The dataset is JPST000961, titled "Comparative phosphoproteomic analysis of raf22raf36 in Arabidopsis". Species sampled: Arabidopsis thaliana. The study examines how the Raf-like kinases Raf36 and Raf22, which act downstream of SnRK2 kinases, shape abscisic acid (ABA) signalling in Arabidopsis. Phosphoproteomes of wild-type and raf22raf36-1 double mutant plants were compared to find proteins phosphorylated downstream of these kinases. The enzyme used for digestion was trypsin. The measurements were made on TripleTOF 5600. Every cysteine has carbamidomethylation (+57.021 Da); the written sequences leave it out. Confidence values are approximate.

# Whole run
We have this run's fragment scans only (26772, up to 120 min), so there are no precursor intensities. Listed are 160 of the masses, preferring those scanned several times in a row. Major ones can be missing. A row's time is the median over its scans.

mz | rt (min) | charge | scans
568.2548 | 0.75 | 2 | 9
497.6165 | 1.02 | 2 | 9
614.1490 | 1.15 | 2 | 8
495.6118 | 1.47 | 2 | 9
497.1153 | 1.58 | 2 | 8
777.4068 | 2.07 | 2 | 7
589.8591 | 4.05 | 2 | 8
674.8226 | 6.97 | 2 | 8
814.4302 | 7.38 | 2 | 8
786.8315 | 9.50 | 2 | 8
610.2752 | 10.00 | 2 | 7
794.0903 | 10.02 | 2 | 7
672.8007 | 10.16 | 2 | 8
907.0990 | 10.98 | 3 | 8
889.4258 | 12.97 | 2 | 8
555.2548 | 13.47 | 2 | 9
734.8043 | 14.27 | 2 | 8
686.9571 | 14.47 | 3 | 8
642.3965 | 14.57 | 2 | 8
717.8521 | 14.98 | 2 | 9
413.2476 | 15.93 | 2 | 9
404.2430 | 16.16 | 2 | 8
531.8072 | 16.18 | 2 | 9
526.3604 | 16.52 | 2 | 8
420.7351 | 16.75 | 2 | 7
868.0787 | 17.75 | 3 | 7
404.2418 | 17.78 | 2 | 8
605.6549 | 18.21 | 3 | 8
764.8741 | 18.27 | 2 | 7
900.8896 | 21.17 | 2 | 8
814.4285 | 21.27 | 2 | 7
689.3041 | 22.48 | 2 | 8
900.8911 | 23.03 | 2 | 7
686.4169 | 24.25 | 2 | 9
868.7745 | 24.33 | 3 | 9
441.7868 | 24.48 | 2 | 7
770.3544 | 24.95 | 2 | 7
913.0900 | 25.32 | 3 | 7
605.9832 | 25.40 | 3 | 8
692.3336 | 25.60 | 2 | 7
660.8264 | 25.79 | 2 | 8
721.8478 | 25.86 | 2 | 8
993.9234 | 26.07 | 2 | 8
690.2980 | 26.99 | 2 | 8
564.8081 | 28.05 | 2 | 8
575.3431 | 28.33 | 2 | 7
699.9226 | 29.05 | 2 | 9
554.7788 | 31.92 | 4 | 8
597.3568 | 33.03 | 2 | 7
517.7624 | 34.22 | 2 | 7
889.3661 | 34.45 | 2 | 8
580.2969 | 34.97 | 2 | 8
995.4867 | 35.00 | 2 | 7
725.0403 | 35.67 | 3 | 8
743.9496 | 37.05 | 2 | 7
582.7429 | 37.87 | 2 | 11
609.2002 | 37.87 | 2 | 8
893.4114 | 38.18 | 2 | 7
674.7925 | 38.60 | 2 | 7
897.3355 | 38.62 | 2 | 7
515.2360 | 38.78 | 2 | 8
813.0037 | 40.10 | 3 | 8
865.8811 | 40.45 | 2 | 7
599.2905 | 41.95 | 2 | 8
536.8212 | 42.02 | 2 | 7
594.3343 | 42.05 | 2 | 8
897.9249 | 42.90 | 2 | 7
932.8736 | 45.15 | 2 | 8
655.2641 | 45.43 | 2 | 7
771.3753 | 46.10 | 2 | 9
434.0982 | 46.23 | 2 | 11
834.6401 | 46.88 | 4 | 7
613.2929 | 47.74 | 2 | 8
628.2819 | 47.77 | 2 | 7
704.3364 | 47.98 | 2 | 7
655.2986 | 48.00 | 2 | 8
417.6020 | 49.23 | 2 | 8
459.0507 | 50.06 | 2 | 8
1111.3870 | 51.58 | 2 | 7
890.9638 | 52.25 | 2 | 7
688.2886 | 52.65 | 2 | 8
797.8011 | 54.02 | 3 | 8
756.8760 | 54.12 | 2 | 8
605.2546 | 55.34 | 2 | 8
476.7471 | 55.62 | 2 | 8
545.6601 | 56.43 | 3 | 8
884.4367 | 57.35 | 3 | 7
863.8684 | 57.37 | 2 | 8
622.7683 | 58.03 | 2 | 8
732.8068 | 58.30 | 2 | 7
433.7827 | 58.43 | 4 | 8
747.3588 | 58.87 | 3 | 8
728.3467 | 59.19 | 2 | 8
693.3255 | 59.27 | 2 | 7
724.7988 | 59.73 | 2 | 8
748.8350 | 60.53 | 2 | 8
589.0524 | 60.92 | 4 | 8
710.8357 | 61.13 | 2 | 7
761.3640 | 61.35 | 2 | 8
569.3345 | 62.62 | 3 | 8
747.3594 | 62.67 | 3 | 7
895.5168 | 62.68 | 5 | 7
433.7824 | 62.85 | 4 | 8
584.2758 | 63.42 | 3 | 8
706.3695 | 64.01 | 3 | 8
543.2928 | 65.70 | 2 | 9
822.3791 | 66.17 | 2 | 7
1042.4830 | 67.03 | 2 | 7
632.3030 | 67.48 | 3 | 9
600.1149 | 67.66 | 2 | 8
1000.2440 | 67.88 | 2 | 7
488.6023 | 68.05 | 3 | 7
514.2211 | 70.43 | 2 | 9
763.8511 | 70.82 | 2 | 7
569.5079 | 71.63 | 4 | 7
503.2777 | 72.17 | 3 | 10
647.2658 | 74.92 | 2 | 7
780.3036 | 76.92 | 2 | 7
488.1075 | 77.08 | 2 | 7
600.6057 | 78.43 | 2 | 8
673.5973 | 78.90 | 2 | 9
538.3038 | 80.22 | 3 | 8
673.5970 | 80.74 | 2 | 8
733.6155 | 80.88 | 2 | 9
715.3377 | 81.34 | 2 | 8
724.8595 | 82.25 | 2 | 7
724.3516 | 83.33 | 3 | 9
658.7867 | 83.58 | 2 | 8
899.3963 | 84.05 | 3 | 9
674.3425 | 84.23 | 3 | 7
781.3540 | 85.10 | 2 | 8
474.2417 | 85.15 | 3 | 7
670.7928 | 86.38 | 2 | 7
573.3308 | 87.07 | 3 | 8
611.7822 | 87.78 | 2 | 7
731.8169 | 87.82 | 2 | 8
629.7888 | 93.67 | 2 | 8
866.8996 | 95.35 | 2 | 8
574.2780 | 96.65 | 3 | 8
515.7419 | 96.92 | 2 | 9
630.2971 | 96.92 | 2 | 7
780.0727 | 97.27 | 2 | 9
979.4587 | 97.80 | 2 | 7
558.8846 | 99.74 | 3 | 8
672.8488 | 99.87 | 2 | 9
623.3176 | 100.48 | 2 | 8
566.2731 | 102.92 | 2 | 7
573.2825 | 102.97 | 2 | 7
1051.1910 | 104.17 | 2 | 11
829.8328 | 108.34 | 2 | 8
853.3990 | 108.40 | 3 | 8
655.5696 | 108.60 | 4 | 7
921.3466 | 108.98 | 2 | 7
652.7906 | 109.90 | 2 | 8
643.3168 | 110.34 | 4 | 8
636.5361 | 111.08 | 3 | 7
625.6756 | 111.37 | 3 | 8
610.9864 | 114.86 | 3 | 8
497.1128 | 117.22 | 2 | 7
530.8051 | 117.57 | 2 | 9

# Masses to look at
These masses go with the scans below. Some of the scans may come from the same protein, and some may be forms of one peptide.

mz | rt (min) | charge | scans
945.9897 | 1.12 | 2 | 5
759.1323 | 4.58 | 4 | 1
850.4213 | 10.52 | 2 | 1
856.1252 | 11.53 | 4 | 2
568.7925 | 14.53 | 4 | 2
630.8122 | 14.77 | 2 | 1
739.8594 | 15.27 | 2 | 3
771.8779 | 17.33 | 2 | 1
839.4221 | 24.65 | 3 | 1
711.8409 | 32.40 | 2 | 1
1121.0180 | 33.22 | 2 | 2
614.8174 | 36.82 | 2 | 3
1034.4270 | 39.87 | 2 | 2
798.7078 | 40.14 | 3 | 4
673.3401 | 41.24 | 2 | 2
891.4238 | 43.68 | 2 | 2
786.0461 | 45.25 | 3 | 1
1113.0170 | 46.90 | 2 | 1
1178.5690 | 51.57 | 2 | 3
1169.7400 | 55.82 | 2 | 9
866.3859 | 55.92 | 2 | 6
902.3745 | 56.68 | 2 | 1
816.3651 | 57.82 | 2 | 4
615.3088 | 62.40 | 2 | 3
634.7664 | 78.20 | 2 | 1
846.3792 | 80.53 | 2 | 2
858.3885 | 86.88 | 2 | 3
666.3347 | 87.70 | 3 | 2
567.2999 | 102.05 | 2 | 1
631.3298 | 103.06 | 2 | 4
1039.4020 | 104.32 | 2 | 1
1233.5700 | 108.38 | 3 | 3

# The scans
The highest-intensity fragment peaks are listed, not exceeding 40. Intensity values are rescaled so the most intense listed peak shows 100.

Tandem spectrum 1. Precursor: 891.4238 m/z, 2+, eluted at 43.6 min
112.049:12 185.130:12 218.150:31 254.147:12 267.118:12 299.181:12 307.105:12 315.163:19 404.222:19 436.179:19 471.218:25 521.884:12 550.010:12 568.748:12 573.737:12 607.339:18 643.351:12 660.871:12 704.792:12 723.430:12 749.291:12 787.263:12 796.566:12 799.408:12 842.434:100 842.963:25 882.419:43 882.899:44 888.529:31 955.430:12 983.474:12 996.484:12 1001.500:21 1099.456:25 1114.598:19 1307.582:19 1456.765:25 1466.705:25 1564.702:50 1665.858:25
Peak annotations: 218.150: y2, 404.222: y4, 1099.456: y10, 471.218: b5, 1307.582: b12, 1564.702: b15, 315.163: y3-H2O, 1001.500: y10-H3PO4, 1114.598: y11-H3PO4, 607.339: y12-H3PO4^2, 1456.765: y15-H3PO4, 1466.705: b15-H3PO4, 842.434: p-H3PO4^2, 882.419: p-H2O^2, 882.899: p-NH3^2, 185.130: int(LA)
Sequence: NLAGDVIGT[Phospho]RTEAADAK, low; else NLAGDVIGTRT[Phospho]EAADAK, low
Localization is not certain.
Protein: Chlorophyll a-b binding protein CP29.1, chloroplastic (LHCB4.1, Q07473)

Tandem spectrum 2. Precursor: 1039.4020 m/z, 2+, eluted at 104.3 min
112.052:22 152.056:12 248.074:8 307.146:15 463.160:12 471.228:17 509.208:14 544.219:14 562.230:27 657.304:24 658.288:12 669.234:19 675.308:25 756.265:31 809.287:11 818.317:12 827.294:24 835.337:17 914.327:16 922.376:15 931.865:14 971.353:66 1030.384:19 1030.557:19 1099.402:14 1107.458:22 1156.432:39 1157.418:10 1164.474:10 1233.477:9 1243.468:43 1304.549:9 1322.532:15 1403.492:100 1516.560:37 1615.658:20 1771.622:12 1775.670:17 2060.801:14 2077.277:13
Peak annotations: 307.146: y2, 509.208: y4, 669.234: y5, 756.265: y6, 827.294: y7, 914.327: y8, 971.353: y9, 1099.402: y10, 1156.432: y11, 1243.468: y12, 1403.492: y13, 1516.560: y14, 1615.658: y15, 1775.670: y16, 931.865: y17^2, 463.160: b4, 562.230: b5, 675.308: b6, 835.337: b7, 922.376: b8, 1107.458: b10, 1164.474: b11, 1322.532: b13, 809.287: y7-H2O, 544.219: b5-H2O, 657.304: b6-H2O, 658.288: b6-NH3, 818.317: b7-NH3, 1233.477: b12-H2O, 1304.549: b13-H2O, 1030.384: p-H2O^2
Sequence: NTSCVICSGQGSASCSDCK, high
Protein: At2g24860/F27C12.22 (At2g24860, Q9SK46)

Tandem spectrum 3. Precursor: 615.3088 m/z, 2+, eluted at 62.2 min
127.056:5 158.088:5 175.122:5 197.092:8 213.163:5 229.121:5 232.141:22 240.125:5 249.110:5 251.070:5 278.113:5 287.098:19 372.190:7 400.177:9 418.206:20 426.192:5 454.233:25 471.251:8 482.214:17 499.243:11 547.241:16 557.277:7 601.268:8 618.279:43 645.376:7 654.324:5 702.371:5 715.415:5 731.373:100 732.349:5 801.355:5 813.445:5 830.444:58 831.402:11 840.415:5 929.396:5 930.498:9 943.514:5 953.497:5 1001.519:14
Peak annotations: 175.122: y1, 232.141: y2, 418.206: y4, 547.241: y5, 618.279: y6, 731.373: y7, 830.444: y8, 943.514: y9, 287.098: b3, 400.177: b4, 499.243: b5, 601.268: y6-NH3, 372.190: a4
Sequence: N[Deamidated]GNLVLAEADGR, fairly high; else NGN[Deamidated]LVLAEADGR, very low
Localization is not certain.
Protein: EP1-like glycoprotein 2 (At1g78830, Q9ZVA2)

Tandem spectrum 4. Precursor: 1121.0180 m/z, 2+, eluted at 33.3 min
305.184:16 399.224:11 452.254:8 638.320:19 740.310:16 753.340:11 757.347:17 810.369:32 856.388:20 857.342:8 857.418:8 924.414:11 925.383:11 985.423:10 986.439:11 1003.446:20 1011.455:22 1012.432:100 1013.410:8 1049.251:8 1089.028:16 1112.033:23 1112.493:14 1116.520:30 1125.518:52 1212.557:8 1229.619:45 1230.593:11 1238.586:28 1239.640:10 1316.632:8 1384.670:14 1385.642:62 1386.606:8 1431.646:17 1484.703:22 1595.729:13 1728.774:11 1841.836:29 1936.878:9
Peak annotations: 305.184: y3, 452.254: y4, 638.320: y6, 924.414: y9, 1011.455: y10, 1384.670: y13, 1841.836: y17, 399.224: b4, 757.347: b7, 856.388: b8, 1003.446: b9, 1116.520: b10, 1229.619: b11, 1316.632: b12, 1431.646: b13, 1595.729: y15-NH3, 1936.878: y18-H2O, 740.310: b7-NH3, 985.423: b9-H2O, 986.439: b9-NH3, 1112.033: p-NH3^2
Sequence: DLGINDEVM[Oxidation]LLSDGNGEFTGK via the M+1 peak, fairly high
Protein: Peroxiredoxin-2E, chloroplastic (PRXIIE, Q949U7)

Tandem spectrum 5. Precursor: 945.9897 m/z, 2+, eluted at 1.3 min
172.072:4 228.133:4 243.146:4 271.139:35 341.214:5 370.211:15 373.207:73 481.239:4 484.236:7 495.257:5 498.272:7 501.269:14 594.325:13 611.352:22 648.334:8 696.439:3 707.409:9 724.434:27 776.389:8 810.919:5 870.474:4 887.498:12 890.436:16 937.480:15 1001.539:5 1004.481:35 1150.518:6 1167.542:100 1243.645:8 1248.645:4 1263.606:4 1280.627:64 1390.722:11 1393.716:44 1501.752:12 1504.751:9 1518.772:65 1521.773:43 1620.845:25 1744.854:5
Peak annotations: 373.207: y3, 501.269: y4, 648.334: y5, 776.389: y6, 890.436: y7, 1004.481: y8, 1167.542: y9, 1280.627: y10, 1393.716: y11, 1521.773: y12, 1620.845: y13, 810.919: y13^2, 172.072: b2, 271.139: b3, 370.211: b4, 498.272: b5, 611.352: b6, 724.434: b7, 887.498: b8, 1001.539: b9, 1243.645: b11, 1390.722: b12, 1518.772: b13, 1744.854: b15, 484.236: y4-NH3, 1150.518: y9-NH3, 1263.606: y10-NH3, 1504.751: y12-NH3, 481.239: b5-NH3, 594.325: b6-NH3, 707.409: b7-NH3, 870.474: b8-NH3, 1501.752: b13-NH3, 243.146: a3, 696.439: a7, 937.480: p-NH3^2, 228.133: int(VQ)
Sequence: NGVVQLIYNNQFQPEK, high
Protein: Peroxiredoxin Q, chloroplastic (PRXQ, Q9LU86)

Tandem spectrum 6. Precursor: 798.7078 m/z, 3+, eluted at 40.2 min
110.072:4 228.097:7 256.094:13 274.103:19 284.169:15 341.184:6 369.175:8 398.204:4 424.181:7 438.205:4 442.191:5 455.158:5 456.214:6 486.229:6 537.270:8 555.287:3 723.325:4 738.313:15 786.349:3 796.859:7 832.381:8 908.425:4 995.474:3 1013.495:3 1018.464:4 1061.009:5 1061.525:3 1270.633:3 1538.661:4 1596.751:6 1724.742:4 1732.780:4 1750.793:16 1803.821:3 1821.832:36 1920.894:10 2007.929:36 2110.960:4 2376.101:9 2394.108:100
Peak annotations: 284.169: y2, 486.229: y4, 738.313: y6, 908.425: y8, 723.325: y13^2, 796.859: y14^2, 832.381: y15^2, 1750.793: y16, 1821.832: y17, 1920.894: y18, 2007.929: y19, 1061.009: y20^2, 274.103: b3, 2110.960: b21, 1732.780: y16-H2O, 1803.821: y17-H2O, 995.474: y19-H2O^2, 256.094: b3-H2O, 369.175: b4-H2O, 456.214: b5-H2O, 555.287: b6-H2O, 2394.108: p, 110.072: immonium H
Sequence: DGTISVASAFSGHQQAVHDSDHK, high
Protein: Guanosine deaminase (GSDA, Q94BU8)

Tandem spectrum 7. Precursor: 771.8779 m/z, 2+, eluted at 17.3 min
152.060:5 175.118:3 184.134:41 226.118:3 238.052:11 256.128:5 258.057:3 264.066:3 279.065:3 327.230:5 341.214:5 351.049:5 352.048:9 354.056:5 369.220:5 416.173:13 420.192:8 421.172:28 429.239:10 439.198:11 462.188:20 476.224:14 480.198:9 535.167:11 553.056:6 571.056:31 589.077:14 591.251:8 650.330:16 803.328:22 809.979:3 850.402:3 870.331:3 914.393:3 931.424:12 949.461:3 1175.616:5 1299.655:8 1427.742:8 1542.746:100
Peak annotations: 175.118: y1, 476.224: y3, 591.251: y4, 803.328: y6, 931.424: y7, 1427.742: y12, 914.393: y7-NH3, 226.118: b2-H2O, 1542.746: p, 256.128: int(PSA)
Sequence: DKPSALKPDDWDR, high
Protein: Protein CDC73 homolog (CDC73, Q9LJ87)

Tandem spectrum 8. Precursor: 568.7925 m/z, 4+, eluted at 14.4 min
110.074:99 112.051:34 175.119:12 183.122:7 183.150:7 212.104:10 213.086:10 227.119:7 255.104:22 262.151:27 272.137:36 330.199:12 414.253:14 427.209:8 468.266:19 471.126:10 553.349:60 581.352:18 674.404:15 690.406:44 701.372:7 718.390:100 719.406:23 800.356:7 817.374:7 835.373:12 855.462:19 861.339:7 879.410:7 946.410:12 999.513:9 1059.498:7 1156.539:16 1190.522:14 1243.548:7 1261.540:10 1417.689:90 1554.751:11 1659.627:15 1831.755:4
Peak annotations: 175.119: y1, 262.151: y2, 1417.689: y12, 1554.751: y13, 272.137: b2, 581.352: b5, 718.390: b6, 855.462: b7, 1190.522: y10-NH3, 255.104: b2-NH3, 701.372: b6-NH3, 553.349: a5, 690.406: a6, 110.074: immonium H
Sequence: RDVPIHHPLSELSDREESR, fairly high
Protein: Low-temperature-induced 78 kDa protein (RD29A, Q06738)

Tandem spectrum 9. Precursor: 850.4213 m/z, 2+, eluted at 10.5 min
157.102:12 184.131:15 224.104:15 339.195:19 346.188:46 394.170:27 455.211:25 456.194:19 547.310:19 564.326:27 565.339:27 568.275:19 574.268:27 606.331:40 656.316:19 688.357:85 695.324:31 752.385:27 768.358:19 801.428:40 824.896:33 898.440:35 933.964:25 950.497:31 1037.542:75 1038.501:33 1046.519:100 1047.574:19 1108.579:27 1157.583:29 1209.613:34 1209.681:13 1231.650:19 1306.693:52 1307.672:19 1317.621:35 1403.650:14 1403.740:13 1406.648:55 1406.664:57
Peak annotations: 346.188: y3, 606.331: y5, 950.497: y9, 1037.542: y10, 1108.579: y11, 1209.613: y12, 1306.693: y13, 394.170: b3, 688.357: y14-H3PO4^2, 574.268: b5-H2O, 565.339: b6-H3PO4, 801.428: p-H3PO4^2
Sequence: ILS[Phospho]PTASVSSAFIGNR, high
Protein: At1g20670 (At1g20670, Q9LM88)

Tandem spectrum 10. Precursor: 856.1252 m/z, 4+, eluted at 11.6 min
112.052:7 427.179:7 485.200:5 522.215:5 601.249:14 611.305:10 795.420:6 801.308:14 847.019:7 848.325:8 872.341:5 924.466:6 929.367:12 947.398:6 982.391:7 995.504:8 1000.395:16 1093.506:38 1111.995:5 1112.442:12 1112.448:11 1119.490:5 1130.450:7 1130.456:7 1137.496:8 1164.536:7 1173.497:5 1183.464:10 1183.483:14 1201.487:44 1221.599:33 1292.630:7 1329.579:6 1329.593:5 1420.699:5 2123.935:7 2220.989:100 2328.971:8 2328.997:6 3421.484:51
Peak annotations: 795.420: y6, 924.466: y7, 995.504: y8, 1221.599: y10, 611.305: y10^2, 1292.630: y11, 1420.699: y12, 2123.935: y21, 2220.989: y22, 872.341: b9, 929.367: b10, 522.215: b12^2, 1130.456: b13, 1201.487: b14, 601.249: b14^2, 1137.496: y23-H2O^2, 1112.442: b13-H2O, 1183.483: b14-H2O, 1173.497: a14, 3421.484: p, 427.179: int(PEAE), 485.200: int(PGGGSE)
Sequence: IGEHM[Oxidation]SGGSGGGSAPGGGSEGGSDQAPEAEYEEVKK, fairly high
Protein: Heat shock 70 kDa protein 10, mitochondrial (HSP70-10, Q9LDZ0)

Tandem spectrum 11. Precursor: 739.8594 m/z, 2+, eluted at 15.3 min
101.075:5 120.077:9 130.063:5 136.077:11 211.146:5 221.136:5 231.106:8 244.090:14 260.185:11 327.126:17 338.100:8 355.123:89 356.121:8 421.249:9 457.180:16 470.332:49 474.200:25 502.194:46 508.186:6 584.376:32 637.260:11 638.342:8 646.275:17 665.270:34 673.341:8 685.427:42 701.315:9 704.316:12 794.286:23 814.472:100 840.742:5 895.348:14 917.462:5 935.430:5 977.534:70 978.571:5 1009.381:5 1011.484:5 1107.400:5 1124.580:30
Peak annotations: 470.332: y4, 584.376: y5, 685.427: y6, 814.472: y7, 977.534: y8, 1124.580: y9, 355.123: b3, 502.194: b4, 665.270: b5, 794.286: b6, 895.348: b7, 1009.381: b8, 338.100: b3-NH3, 327.126: a3, 474.200: a4, 637.260: a5, 211.146: int(PL), 136.077: immonium Y
Sequence: [Gln->pyro-Glu]-QDQFYETNPLLK, high
Protein: Thylakoid soluble phosphoprotein (F13I12.120, Q9SD66)

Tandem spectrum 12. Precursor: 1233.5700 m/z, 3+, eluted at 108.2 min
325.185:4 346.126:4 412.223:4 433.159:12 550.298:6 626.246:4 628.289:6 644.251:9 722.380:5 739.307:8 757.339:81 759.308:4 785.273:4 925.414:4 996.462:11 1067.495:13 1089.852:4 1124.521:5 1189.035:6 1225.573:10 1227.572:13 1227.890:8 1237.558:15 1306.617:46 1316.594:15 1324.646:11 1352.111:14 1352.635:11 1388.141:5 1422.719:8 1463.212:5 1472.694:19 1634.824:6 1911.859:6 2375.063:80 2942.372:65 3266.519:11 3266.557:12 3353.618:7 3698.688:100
Peak annotations: 785.273: y7, 1911.859: y19, 2375.063: y23, 1237.558: y24^2, 1316.594: y26^2, 1352.111: y27^2, 2942.372: y30, 3266.519: y33, 3353.618: y34, 346.126: b3, 433.159: b4, 644.251: b6, 757.339: b7, 925.414: b9, 996.462: b10, 1067.495: b11, 1124.521: b12, 1225.573: b13, 1324.646: b14, 1422.719: y30-H3PO4^2, 626.246: b6-H2O, 1306.617: b14-H2O, 1227.572: p-H2O^3, 1227.890: p-NH3^3, 3698.688: p, 325.185: int(PNL)
Sequence: [Acetyl]-SSESPNLPAAAGTVPDNHPPPPPVVTAAEAGSDDS[Phospho]PK, medium; else [Acetyl]-SSESPNLPAAAGTVPDNHPPPPPVVTAAEAGS[Phospho]DDSPK, very low
Localization is not certain.
Protein: Phosphatidylinositol 3,4,5-trisphosphate 3-phosphatase and protein-tyrosine-phosphatase PTEN2A (PTEN2A, Q9LT75)

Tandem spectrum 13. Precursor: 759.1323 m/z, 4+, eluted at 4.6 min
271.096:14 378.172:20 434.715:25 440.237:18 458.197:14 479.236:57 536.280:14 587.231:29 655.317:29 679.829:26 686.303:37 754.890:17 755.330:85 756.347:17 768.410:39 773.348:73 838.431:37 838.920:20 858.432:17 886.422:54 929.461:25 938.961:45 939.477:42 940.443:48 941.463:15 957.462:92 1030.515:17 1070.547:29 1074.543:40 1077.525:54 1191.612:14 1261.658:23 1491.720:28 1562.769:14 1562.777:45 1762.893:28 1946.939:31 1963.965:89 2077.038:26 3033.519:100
Peak annotations: 440.237: y3, 655.317: y5, 768.410: y6, 940.443: y8, 1077.525: y9, 1261.658: y11, 1491.720: y13, 1562.769: y14, 838.431: y15^2, 1762.893: y16, 938.961: y17^2, 1963.965: y18, 2077.038: y19, 1074.543: y20^2, 458.197: b4, 587.231: b5, 686.303: b6, 773.348: b7, 886.422: b8, 957.462: b9, 479.236: b9^2, 1070.547: b10, 679.829: b13^2, 1946.939: y18-NH3, 1030.515: y19-NH3^2, 755.330: b7-H2O, 378.172: b7-H2O^2, 434.715: b8-H2O^2, 858.432: a8, 929.461: a9
Sequence: RDADEVSLALSNSIATEALHGDISQHQR, high
Protein: DEAD-box ATP-dependent RNA helicase 3, chloroplastic (RH3, Q8L7S8)

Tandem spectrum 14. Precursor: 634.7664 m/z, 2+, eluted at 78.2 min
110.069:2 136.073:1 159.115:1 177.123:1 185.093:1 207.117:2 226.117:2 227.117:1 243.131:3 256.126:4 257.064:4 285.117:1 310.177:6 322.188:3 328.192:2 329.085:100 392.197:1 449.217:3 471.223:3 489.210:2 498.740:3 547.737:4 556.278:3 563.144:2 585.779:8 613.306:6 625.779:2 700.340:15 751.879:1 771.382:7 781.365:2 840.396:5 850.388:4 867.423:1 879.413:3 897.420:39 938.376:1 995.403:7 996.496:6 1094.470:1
Peak annotations: 322.188: y2, 556.278: y4, 613.306: y5, 700.340: y6, 771.382: y7, 938.376: y8, 995.403: y9, 1094.470: y10, 547.737: y10^2, 392.197: y3-NH3, 840.396: y8-H3PO4, 897.420: y9-H3PO4, 449.217: y9-H3PO4^2, 996.496: y10-H3PO4, 498.740: y10-H3PO4^2, 256.126: b3-H2O, 471.223: b6-H3PO4, 585.779: p-H3PO4^2
Sequence: SSVGS[Phospho]ASGFSFR, high
Protein: Protein WVD2-like 4 (WDL4, Q9SJ62)

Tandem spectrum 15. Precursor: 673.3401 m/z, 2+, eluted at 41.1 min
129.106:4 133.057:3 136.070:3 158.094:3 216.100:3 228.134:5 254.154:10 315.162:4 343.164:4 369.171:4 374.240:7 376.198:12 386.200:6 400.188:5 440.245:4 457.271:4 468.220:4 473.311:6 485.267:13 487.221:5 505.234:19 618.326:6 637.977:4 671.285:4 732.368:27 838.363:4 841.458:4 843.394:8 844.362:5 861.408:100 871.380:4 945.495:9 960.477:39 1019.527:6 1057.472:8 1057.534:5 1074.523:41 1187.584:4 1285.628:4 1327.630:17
Peak annotations: -
Sequence: none found

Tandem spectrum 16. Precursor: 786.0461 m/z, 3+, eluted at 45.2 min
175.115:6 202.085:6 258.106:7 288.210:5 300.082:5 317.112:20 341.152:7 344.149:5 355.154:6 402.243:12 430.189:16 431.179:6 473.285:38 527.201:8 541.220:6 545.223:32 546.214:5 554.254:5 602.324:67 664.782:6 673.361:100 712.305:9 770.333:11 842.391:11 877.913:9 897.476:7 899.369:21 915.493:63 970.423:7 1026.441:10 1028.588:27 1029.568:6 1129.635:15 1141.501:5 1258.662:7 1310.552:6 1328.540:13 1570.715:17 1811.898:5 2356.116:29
Peak annotations: 402.243: y3, 473.285: y4, 602.324: y5, 673.361: y6, 915.493: y8, 1028.588: y9, 1129.635: y10, 1258.662: y11, 1811.898: y16, 202.085: b2, 317.112: b3, 430.189: b4, 545.223: b5, 770.333: b7, 899.369: b8, 970.423: b9, 1328.540: b12, 1570.715: b14, 897.476: y8-H2O, 300.082: b3-NH3, 527.201: b5-H2O, 1310.552: b12-H2O, 344.149: int(DID), 431.179: int(SDID)
Sequence: NSDIDPQEAQQ[Deamidated]TLEIAEANLR, fairly high; else NSDIDPQEAQ[Deamidated]QTLEIAEANLR, very low
Localization is not certain.
Protein: ATP synthase epsilon chain, chloroplastic (atpE, P09468)

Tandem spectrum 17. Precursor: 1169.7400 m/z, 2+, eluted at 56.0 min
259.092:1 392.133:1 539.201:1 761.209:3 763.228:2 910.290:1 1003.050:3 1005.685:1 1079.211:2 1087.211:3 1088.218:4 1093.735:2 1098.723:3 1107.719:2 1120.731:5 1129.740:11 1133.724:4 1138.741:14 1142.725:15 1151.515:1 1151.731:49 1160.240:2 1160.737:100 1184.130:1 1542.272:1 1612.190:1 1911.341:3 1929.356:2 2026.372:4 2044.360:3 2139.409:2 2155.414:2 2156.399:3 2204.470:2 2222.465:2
Peak annotations: -
Sequence: unknown

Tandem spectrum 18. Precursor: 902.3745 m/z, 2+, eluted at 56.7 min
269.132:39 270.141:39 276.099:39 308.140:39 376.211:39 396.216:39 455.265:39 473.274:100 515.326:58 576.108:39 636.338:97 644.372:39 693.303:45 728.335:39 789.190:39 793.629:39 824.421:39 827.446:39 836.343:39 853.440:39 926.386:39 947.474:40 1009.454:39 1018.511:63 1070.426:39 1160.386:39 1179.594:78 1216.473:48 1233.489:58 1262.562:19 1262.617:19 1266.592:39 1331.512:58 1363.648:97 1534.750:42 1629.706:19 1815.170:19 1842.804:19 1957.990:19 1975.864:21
Peak annotations: -
Sequence: unassigned

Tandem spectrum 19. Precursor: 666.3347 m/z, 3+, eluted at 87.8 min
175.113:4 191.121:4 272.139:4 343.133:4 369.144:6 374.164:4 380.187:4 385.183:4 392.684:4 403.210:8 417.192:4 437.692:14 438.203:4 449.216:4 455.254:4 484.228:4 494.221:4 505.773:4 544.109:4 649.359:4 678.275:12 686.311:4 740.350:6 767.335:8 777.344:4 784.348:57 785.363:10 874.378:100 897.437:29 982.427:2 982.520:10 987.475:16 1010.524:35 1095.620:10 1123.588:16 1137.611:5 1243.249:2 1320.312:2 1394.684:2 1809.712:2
Peak annotations: 403.210: y4, 678.275: y6, 777.344: y7, 874.378: y8, 437.692: y8^2, 987.475: y9, 272.139: b2, 784.348: b7, 392.684: b7^2, 897.437: b8, 449.216: b8^2, 1010.524: b9, 505.773: b9^2, 1123.588: b10, 767.335: b7-NH3, 1095.620: a10
Sequence: RDQTPADLIIPVCDGGNR, fairly high
Protein: hypothetical protein (AT9943_LOCUS18402, A0A7G2F7C9)

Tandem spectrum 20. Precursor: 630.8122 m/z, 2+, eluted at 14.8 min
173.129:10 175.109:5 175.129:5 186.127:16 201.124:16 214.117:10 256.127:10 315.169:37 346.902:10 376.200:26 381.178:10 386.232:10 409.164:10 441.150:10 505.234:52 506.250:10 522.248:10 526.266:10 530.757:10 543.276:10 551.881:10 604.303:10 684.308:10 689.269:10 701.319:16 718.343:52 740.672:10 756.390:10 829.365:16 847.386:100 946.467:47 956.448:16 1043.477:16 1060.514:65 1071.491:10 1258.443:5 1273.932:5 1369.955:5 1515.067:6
Peak annotations: 376.200: y3, 505.234: y4, 604.303: y5, 718.343: y6, 847.386: y7, 946.467: y8, 1060.514: y9, 530.757: y9^2, 201.124: b2, 315.169: b3, 543.276: b5, 756.390: b7, 701.319: y6-NH3, 829.365: y7-H2O, 1043.477: y9-NH3, 522.248: y9-NH3^2, 173.129: a2
Sequence: SINVENVESNR, high
Protein: Fructose-bisphosphate aldolase 6, cytosolic (FBA6, Q9SJQ9) (or a close relative)

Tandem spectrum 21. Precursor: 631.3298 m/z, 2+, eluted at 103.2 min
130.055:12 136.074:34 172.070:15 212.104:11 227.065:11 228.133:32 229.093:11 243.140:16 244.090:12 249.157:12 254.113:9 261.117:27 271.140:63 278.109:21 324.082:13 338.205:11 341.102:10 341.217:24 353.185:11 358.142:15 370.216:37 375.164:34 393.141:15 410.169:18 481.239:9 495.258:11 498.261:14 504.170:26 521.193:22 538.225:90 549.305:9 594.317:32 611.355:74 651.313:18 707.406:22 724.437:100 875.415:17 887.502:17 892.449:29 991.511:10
Compared with scan 5, this peptide measures about 629.32 Da lighter. Recurring here: scan 5's b2, b3, b5, b6, b7 and b8. Moved by the same mass: scan 5's y7 to 261.117 (y2 here), y8 to 375.164 (y3 here), y9 to 538.225 (y4 here), y10 to 651.313 (y5 here), y12 to 892.449 (y7 here).
Peak annotations: 261.117: y2, 375.164: y3, 538.225: y4, 651.313: y5, 892.449: y7, 991.511: y8, 172.070: b2, 271.140: b3, 498.261: b5, 611.355: b6, 724.437: b7, 887.502: b8, 244.090: y2-NH3, 358.142: y3-NH3, 521.193: y4-NH3, 875.415: y7-NH3, 254.113: b3-NH3, 353.185: b4-NH3, 481.239: b5-NH3, 594.317: b6-NH3, 707.406: b7-NH3, 243.140: a3, 228.133: int(VQ), 229.093: int(NN), 341.217: int(VQL), 136.074: immonium Y
Sequence: NGVVQLIYNNQ, high
Protein: Peroxiredoxin Q, chloroplastic (PRXQ, Q9LU86)

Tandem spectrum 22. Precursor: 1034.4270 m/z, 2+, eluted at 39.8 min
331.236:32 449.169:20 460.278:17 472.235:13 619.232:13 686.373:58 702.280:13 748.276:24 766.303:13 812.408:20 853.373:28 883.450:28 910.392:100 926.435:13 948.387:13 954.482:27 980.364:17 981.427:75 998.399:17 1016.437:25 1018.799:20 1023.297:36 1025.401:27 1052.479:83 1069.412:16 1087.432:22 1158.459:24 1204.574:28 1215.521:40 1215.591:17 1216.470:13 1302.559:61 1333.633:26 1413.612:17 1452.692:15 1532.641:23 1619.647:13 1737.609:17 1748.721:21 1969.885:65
Peak annotations: -
Sequence: no confident match

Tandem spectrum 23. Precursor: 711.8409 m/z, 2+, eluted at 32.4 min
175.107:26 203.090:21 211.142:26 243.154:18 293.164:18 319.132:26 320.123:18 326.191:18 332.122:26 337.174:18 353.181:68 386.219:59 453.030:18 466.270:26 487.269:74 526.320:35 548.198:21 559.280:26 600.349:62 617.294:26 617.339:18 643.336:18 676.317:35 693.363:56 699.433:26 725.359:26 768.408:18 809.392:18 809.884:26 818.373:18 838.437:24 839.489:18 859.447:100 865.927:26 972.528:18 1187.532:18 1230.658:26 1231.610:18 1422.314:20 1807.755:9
Peak annotations: 386.219: y3, 487.269: y4, 600.349: y5, 859.447: y7, 972.528: y8, 353.181: b3-H3PO4, 466.270: b4-H3PO4, 725.359: b6-H3PO4, 838.437: b7-H3PO4
Sequence: [Acetyl]-T[Phospho]LNLCVLTPNR, high
Protein: ATP synthase epsilon chain, chloroplastic (atpE, P09468)

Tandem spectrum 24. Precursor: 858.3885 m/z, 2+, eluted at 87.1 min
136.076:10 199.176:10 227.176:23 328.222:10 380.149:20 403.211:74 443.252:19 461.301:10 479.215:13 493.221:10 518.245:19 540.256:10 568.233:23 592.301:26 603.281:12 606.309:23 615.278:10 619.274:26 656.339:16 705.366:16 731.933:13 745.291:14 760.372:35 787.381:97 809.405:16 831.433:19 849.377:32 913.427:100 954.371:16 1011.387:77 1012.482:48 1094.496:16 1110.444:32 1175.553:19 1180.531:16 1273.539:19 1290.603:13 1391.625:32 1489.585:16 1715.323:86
Peak annotations: 403.211: y3, 518.245: y4, 619.274: y5, 787.381: y7, 954.371: y8, 1011.387: y9, 1110.444: y10, 1273.539: y11, 1489.585: y13, 745.291: y13^2, 227.176: b2, 328.222: b3, 443.252: b4, 606.309: b5, 913.427: y9-H3PO4, 1012.482: y10-H3PO4, 1175.553: y11-H3PO4, 1290.603: y12-H3PO4, 1391.625: y13-H3PO4, 831.433: b8-H3PO4, 1180.531: b11-H2O, 809.405: p-H3PO4^2, 849.377: p-H2O^2, 479.215: int(TDYV), 136.076: immonium Y
Sequence: IITDYVGS[Phospho]PATDPMR, high
Protein: Autophagy-related protein 13a (ATG13A, Q9SCK0)

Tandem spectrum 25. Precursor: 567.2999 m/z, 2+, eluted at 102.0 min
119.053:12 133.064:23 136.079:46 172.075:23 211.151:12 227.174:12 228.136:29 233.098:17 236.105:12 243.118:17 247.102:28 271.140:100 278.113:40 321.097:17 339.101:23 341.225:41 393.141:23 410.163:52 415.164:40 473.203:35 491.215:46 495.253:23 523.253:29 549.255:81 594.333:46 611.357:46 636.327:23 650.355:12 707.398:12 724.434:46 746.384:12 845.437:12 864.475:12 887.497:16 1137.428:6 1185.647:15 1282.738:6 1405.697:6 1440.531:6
Against scan 21, the neutral mass is about 128.06 Da lighter. Recurring here: that scan's b3, b6, b7 and b8. Shifted by that mass: scan 21's y3 to 247.102 (y2 here), y4 to 410.163 (y3 here), y5 to 523.253 (y4 here).
Peak annotations: 247.102: y2, 410.163: y3, 523.253: y4, 636.327: y5, 271.140: b3, 611.357: b6, 724.434: b7, 887.497: b8, 393.141: y3-NH3, 594.333: b6-NH3, 707.398: b7-NH3, 227.174: int(LI), 228.136: int(VQ), 278.113: int(YN), 136.079: immonium Y
Sequence: NGVVQLIYNN, high
Protein: Peroxiredoxin Q, chloroplastic (PRXQ, Q9LU86)

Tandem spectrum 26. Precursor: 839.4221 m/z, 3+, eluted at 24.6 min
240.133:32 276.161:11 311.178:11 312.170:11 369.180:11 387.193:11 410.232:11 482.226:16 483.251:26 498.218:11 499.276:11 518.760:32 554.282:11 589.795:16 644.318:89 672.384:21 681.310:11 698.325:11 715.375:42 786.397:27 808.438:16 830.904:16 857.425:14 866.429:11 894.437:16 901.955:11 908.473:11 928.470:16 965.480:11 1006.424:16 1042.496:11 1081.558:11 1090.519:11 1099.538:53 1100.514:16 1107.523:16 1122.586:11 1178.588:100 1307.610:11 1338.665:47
Peak annotations: 276.161: y2, 644.318: y6, 715.375: y7, 786.397: y8, 857.425: y9, 928.470: y10, 1042.496: y12, 1099.538: y13, 1338.665: y16, 698.325: b10, 894.437: b12, 965.480: b13, 1178.588: b16, 387.193: y3-H2O, 1090.519: b15-NH3, 240.133: int(AAP), 498.218: int(PAAEE)
Sequence: NVGAGGGGGAPVAAAAPAAGGGAAAAPAAEEK, fairly high
Protein: Large ribosomal subunit protein P1w (RPP1A, Q8LCW9)

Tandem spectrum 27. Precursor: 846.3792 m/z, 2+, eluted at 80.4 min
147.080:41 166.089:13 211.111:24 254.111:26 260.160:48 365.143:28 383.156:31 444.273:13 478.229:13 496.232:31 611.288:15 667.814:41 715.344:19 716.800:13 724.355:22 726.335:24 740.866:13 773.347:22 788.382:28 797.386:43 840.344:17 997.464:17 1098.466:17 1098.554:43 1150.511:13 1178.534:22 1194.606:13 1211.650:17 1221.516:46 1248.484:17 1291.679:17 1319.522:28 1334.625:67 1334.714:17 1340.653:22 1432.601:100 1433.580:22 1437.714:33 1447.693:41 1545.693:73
Peak annotations: 260.160: y2, 444.273: y4, 1098.554: y10, 1211.650: y11, 1340.653: y12, 1437.714: y13, 1248.484: b11, 1319.522: b12, 1432.601: b13, 716.800: b13^2, 1545.693: b14, 773.347: b14^2, 1194.606: y11-NH3, 254.111: b3-H3PO4, 383.156: b4-H3PO4, 496.232: b5-H3PO4, 726.335: b7-H3PO4, 1150.511: b11-H3PO4, 1221.516: b12-H3PO4, 1334.625: b13-H3PO4, 667.814: b13-H3PO4^2, 1447.693: b14-H3PO4, 724.355: b14-H3PO4^2, 797.386: p-H3PO4^2
Sequence: S[Phospho]SPELTETHGEALLQ, medium; else SS[Phospho]PELTETHGEALLQ, very low
Localization is not certain.
Protein: Uncharacterized protein F15G16.80 (F15G16.80, Q9M369)

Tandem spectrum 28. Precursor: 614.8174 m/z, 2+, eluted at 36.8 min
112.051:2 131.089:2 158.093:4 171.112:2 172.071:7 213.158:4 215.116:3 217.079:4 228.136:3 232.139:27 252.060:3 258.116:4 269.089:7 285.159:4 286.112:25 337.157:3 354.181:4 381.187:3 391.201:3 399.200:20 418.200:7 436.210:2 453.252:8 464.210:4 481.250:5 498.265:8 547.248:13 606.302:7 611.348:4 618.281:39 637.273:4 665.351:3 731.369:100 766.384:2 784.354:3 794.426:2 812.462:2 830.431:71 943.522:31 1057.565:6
Relative to scan 3, the neutral mass is about 0.98 Da lighter. Shared peaks include scan 3's y2, y4, y5, y6, y7, y8 and y9. Moved by the same mass: scan 3's b3 to 286.112, b4 to 399.200, b5 to 498.265.
Peak annotations: 232.139: y2, 418.200: y4, 547.248: y5, 618.281: y6, 731.369: y7, 830.431: y8, 943.522: y9, 1057.565: y10, 172.071: b2, 286.112: b3, 399.200: b4, 498.265: b5, 611.348: b6, 158.093: y1-NH3, 215.116: y2-NH3, 269.089: b3-NH3, 381.187: b4-H2O, 665.351: b7-NH3, 258.116: a3, 606.302: p-NH3^2, 213.158: int(LV), 228.136: int(NL)
Sequence: NGNLVLAEADGR, high
Protein: EP1-like glycoprotein 2 (At1g78830, Q9ZVA2)

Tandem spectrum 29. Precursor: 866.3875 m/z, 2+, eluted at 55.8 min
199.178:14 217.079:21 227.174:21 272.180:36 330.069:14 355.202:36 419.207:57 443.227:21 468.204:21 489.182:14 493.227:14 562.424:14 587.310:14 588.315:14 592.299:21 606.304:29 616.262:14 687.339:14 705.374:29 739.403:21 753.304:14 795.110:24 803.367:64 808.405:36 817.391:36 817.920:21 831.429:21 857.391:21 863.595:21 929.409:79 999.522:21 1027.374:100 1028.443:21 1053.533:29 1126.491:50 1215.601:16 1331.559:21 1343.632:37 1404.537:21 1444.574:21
Compared with scan 24, this peptide measures about 16.00 Da heavier. Shared peaks include scan 24's b2 and b5. Moved by the same mass, divided by the ion's charge: scan 24's y3 to 419.207, y7 to 803.367, y9 to 1027.374, y13^2 to 753.304.
Peak annotations: 419.207: y3, 803.367: y7, 1027.374: y9, 1404.537: y12, 753.304: y13^2, 227.174: b2, 606.304: b5, 705.374: b6, 929.409: b8, 831.429: b8-H3PO4, 999.522: b10-H3PO4, 1215.601: b12-H3PO4, 199.178: a2, 817.391: p-H3PO4^2, 857.391: p-H2O^2, 217.079: int(TD), 493.227: int(ITDY)
Sequence: IITDYVGS[Phospho]PATDPM[Oxidation]R, fairly high; else IITDYVGSPAT[Phospho]DPM[Oxidation]R, very low
Localization is not certain.
Protein: Autophagy-related protein 13a (ATG13A, Q9SCK0)

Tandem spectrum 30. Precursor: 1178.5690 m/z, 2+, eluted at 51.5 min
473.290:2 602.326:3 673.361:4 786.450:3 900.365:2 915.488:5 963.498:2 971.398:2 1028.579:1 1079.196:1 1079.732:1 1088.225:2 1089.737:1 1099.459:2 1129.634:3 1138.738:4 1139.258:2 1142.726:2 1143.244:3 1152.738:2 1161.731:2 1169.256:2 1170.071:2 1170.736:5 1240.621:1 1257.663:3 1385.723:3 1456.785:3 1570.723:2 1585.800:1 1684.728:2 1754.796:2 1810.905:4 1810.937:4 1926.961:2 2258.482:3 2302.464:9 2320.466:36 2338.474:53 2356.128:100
The same neutral mass as scan 16, at another charge, but 6 min later. A modification may sit on another residue here, which would move the fragments between the two sites. Recurring here: scan 16's y4, y5, y6, y8, y9 and y10.
Peak annotations: 473.290: y4, 602.326: y5, 673.361: y6, 786.450: y7, 915.488: y8, 1028.579: y9, 1129.634: y10, 1257.663: y11, 1385.723: y12, 1456.785: y13, 1585.800: y14, 1810.937: y16, 963.498: y17^2, 900.365: b8, 971.398: b9, 1099.459: b10, 1754.796: b16, 1170.071: p-NH3^2, 2356.128: p
Sequence: N[Deamidated]SDIDPQEAQQTLEIAEANLR, fairly high
Protein: ATP synthase epsilon chain, chloroplastic (atpE, P09468)

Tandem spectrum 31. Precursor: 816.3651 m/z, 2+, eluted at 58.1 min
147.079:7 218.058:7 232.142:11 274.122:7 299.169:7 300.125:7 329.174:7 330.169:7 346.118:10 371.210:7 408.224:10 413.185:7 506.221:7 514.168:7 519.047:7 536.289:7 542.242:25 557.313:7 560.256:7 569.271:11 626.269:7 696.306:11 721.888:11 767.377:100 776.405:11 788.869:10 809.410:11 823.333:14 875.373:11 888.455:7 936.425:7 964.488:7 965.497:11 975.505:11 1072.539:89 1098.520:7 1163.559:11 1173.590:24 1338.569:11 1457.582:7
Peak annotations: 408.224: y3, 536.289: y5, 696.306: y6, 809.410: y7, 965.497: y9, 371.210: b3, 823.333: b7, 936.425: b8, 1338.569: b12, 1163.559: y11-H3PO4, 569.271: b5-H3PO4, 767.377: p-H3PO4^2
Sequence: RVDS[Phospho]EGVLCGANFK, high
Protein: Uncharacterized protein AT4g27450 (F27G19.50, Q9SZS0)

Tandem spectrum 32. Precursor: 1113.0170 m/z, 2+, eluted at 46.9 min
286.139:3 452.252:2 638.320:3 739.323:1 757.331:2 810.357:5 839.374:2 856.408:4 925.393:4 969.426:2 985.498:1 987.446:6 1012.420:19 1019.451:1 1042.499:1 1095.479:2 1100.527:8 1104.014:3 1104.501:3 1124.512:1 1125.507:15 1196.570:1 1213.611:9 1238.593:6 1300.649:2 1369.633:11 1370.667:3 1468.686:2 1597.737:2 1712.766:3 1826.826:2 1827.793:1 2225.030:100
Peak annotations: 452.252: y4, 638.320: y6, 1124.512: y11, 286.139: b3, 757.331: b7, 856.408: b8, 987.446: b9, 1100.527: b10, 1213.611: b11, 1300.649: b12, 739.323: b7-H2O, 839.374: b8-NH3, 969.426: b9-H2O, 1196.570: b11-NH3, 1104.014: p-NH3^2, 1125.507: y11 iso1
Sequence: DLGINDEVMLLSDGNGEFTGK via the M+1 peak, fairly high
Protein: Peroxiredoxin-2E, chloroplastic (PRXIIE, Q949U7)

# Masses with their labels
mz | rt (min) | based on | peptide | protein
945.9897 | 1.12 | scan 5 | NGVVQLIYNNQFQPEK | PRXQ
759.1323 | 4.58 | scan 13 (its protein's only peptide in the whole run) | RDADEVSLALSNSIATEALHGDISQHQR | RH3 (rests on one peptide)
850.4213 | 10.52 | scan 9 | ILS[Phospho]PTASVSSAFIGNR | At1g20670 (Q9LM88)
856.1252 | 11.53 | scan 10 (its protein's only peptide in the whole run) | IGEHM[Oxidation]SGGSGGGSAPGGGSEGGSDQAPEAEYEEVKK | HSP70-10 (rests on one peptide)
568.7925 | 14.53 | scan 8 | RDVPIHHPLSELSDREESR | RD29A
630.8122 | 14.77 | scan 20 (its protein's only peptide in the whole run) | SINVENVESNR | FBA6 (or a close relative) (rests on one peptide)
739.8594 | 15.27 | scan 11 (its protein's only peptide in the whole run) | [Gln->pyro-Glu]-QDQFYETNPLLK | F13I12.120 (rests on one peptide)
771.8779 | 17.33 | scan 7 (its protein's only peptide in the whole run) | DKPSALKPDDWDR | CDC73 (rests on one peptide)
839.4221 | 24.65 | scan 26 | NVGAGGGGGAPVAAAAPAAGGGAAAAPAAEEK | RPP1A
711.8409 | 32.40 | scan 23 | [Acetyl]-T[Phospho]LNLCVLTPNR | atpE
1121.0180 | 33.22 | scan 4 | DLGINDEVM[Oxidation]LLSDGNGEFTGK via the M+1 peak | PRXIIE
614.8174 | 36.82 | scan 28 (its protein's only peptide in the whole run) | NGNLVLAEADGR | At1g78830 (rests on one peptide)
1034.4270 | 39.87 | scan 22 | no label | -
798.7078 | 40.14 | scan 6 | DGTISVASAFSGHQQAVHDSDHK | GSDA
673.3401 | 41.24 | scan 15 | no label | -
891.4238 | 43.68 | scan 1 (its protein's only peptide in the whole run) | NLAGDVIGT[Phospho]RTEAADAK (site uncertain) | LHCB4.1 (rests on one peptide)
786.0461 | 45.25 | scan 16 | NSDIDPQEAQQ[Deamidated]TLEIAEANLR (site uncertain) | atpE
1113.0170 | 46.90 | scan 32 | DLGINDEVMLLSDGNGEFTGK via the M+1 peak | PRXIIE
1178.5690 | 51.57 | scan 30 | N[Deamidated]SDIDPQEAQQTLEIAEANLR | atpE
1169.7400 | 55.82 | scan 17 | no label | -
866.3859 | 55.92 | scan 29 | IITDYVGS[Phospho]PATDPM[Oxidation]R (site uncertain) | ATG13A
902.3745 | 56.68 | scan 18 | no label | -
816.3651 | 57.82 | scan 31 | RVDS[Phospho]EGVLCGANFK | F27G19.50
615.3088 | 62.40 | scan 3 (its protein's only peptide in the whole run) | N[Deamidated]GNLVLAEADGR (site uncertain) | At1g78830 (rests on one peptide)
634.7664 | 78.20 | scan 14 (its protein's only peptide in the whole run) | SSVGS[Phospho]ASGFSFR | WDL4 (rests on one peptide)
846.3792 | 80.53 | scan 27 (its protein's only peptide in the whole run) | S[Phospho]SPELTETHGEALLQ (site uncertain) | F15G16.80 (rests on one peptide)
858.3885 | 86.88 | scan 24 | IITDYVGS[Phospho]PATDPMR | ATG13A
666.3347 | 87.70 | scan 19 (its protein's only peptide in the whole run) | RDQTPADLIIPVCDGGNR | hypothetical protein (A0A7G2F7C9) (rests on one peptide)
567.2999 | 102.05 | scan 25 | NGVVQLIYNN | PRXQ
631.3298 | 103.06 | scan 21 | NGVVQLIYNNQ | PRXQ
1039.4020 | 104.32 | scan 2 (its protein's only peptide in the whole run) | NTSCVICSGQGSASCSDCK | At2g24860/F27C12.22 (Q9SK46) (rests on one peptide)
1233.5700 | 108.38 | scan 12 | [Acetyl]-SSESPNLPAAAGTVPDNHPPPPPVVTAAEAGSDDS[Phospho]PK (site uncertain) | PTEN2A

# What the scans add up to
- Scans 5, 21 and 25: 3 peptides of Peroxiredoxin Q, chloroplastic (PRXQ, Q9LU86). These scans cover residues 189-204 of its 216 residues.
- Scans 16, 23 and 30: 2 peptides of ATP synthase epsilon chain, chloroplastic (atpE, P09468). These scans cover residues 2-12 and 84-104 of its 132 residues.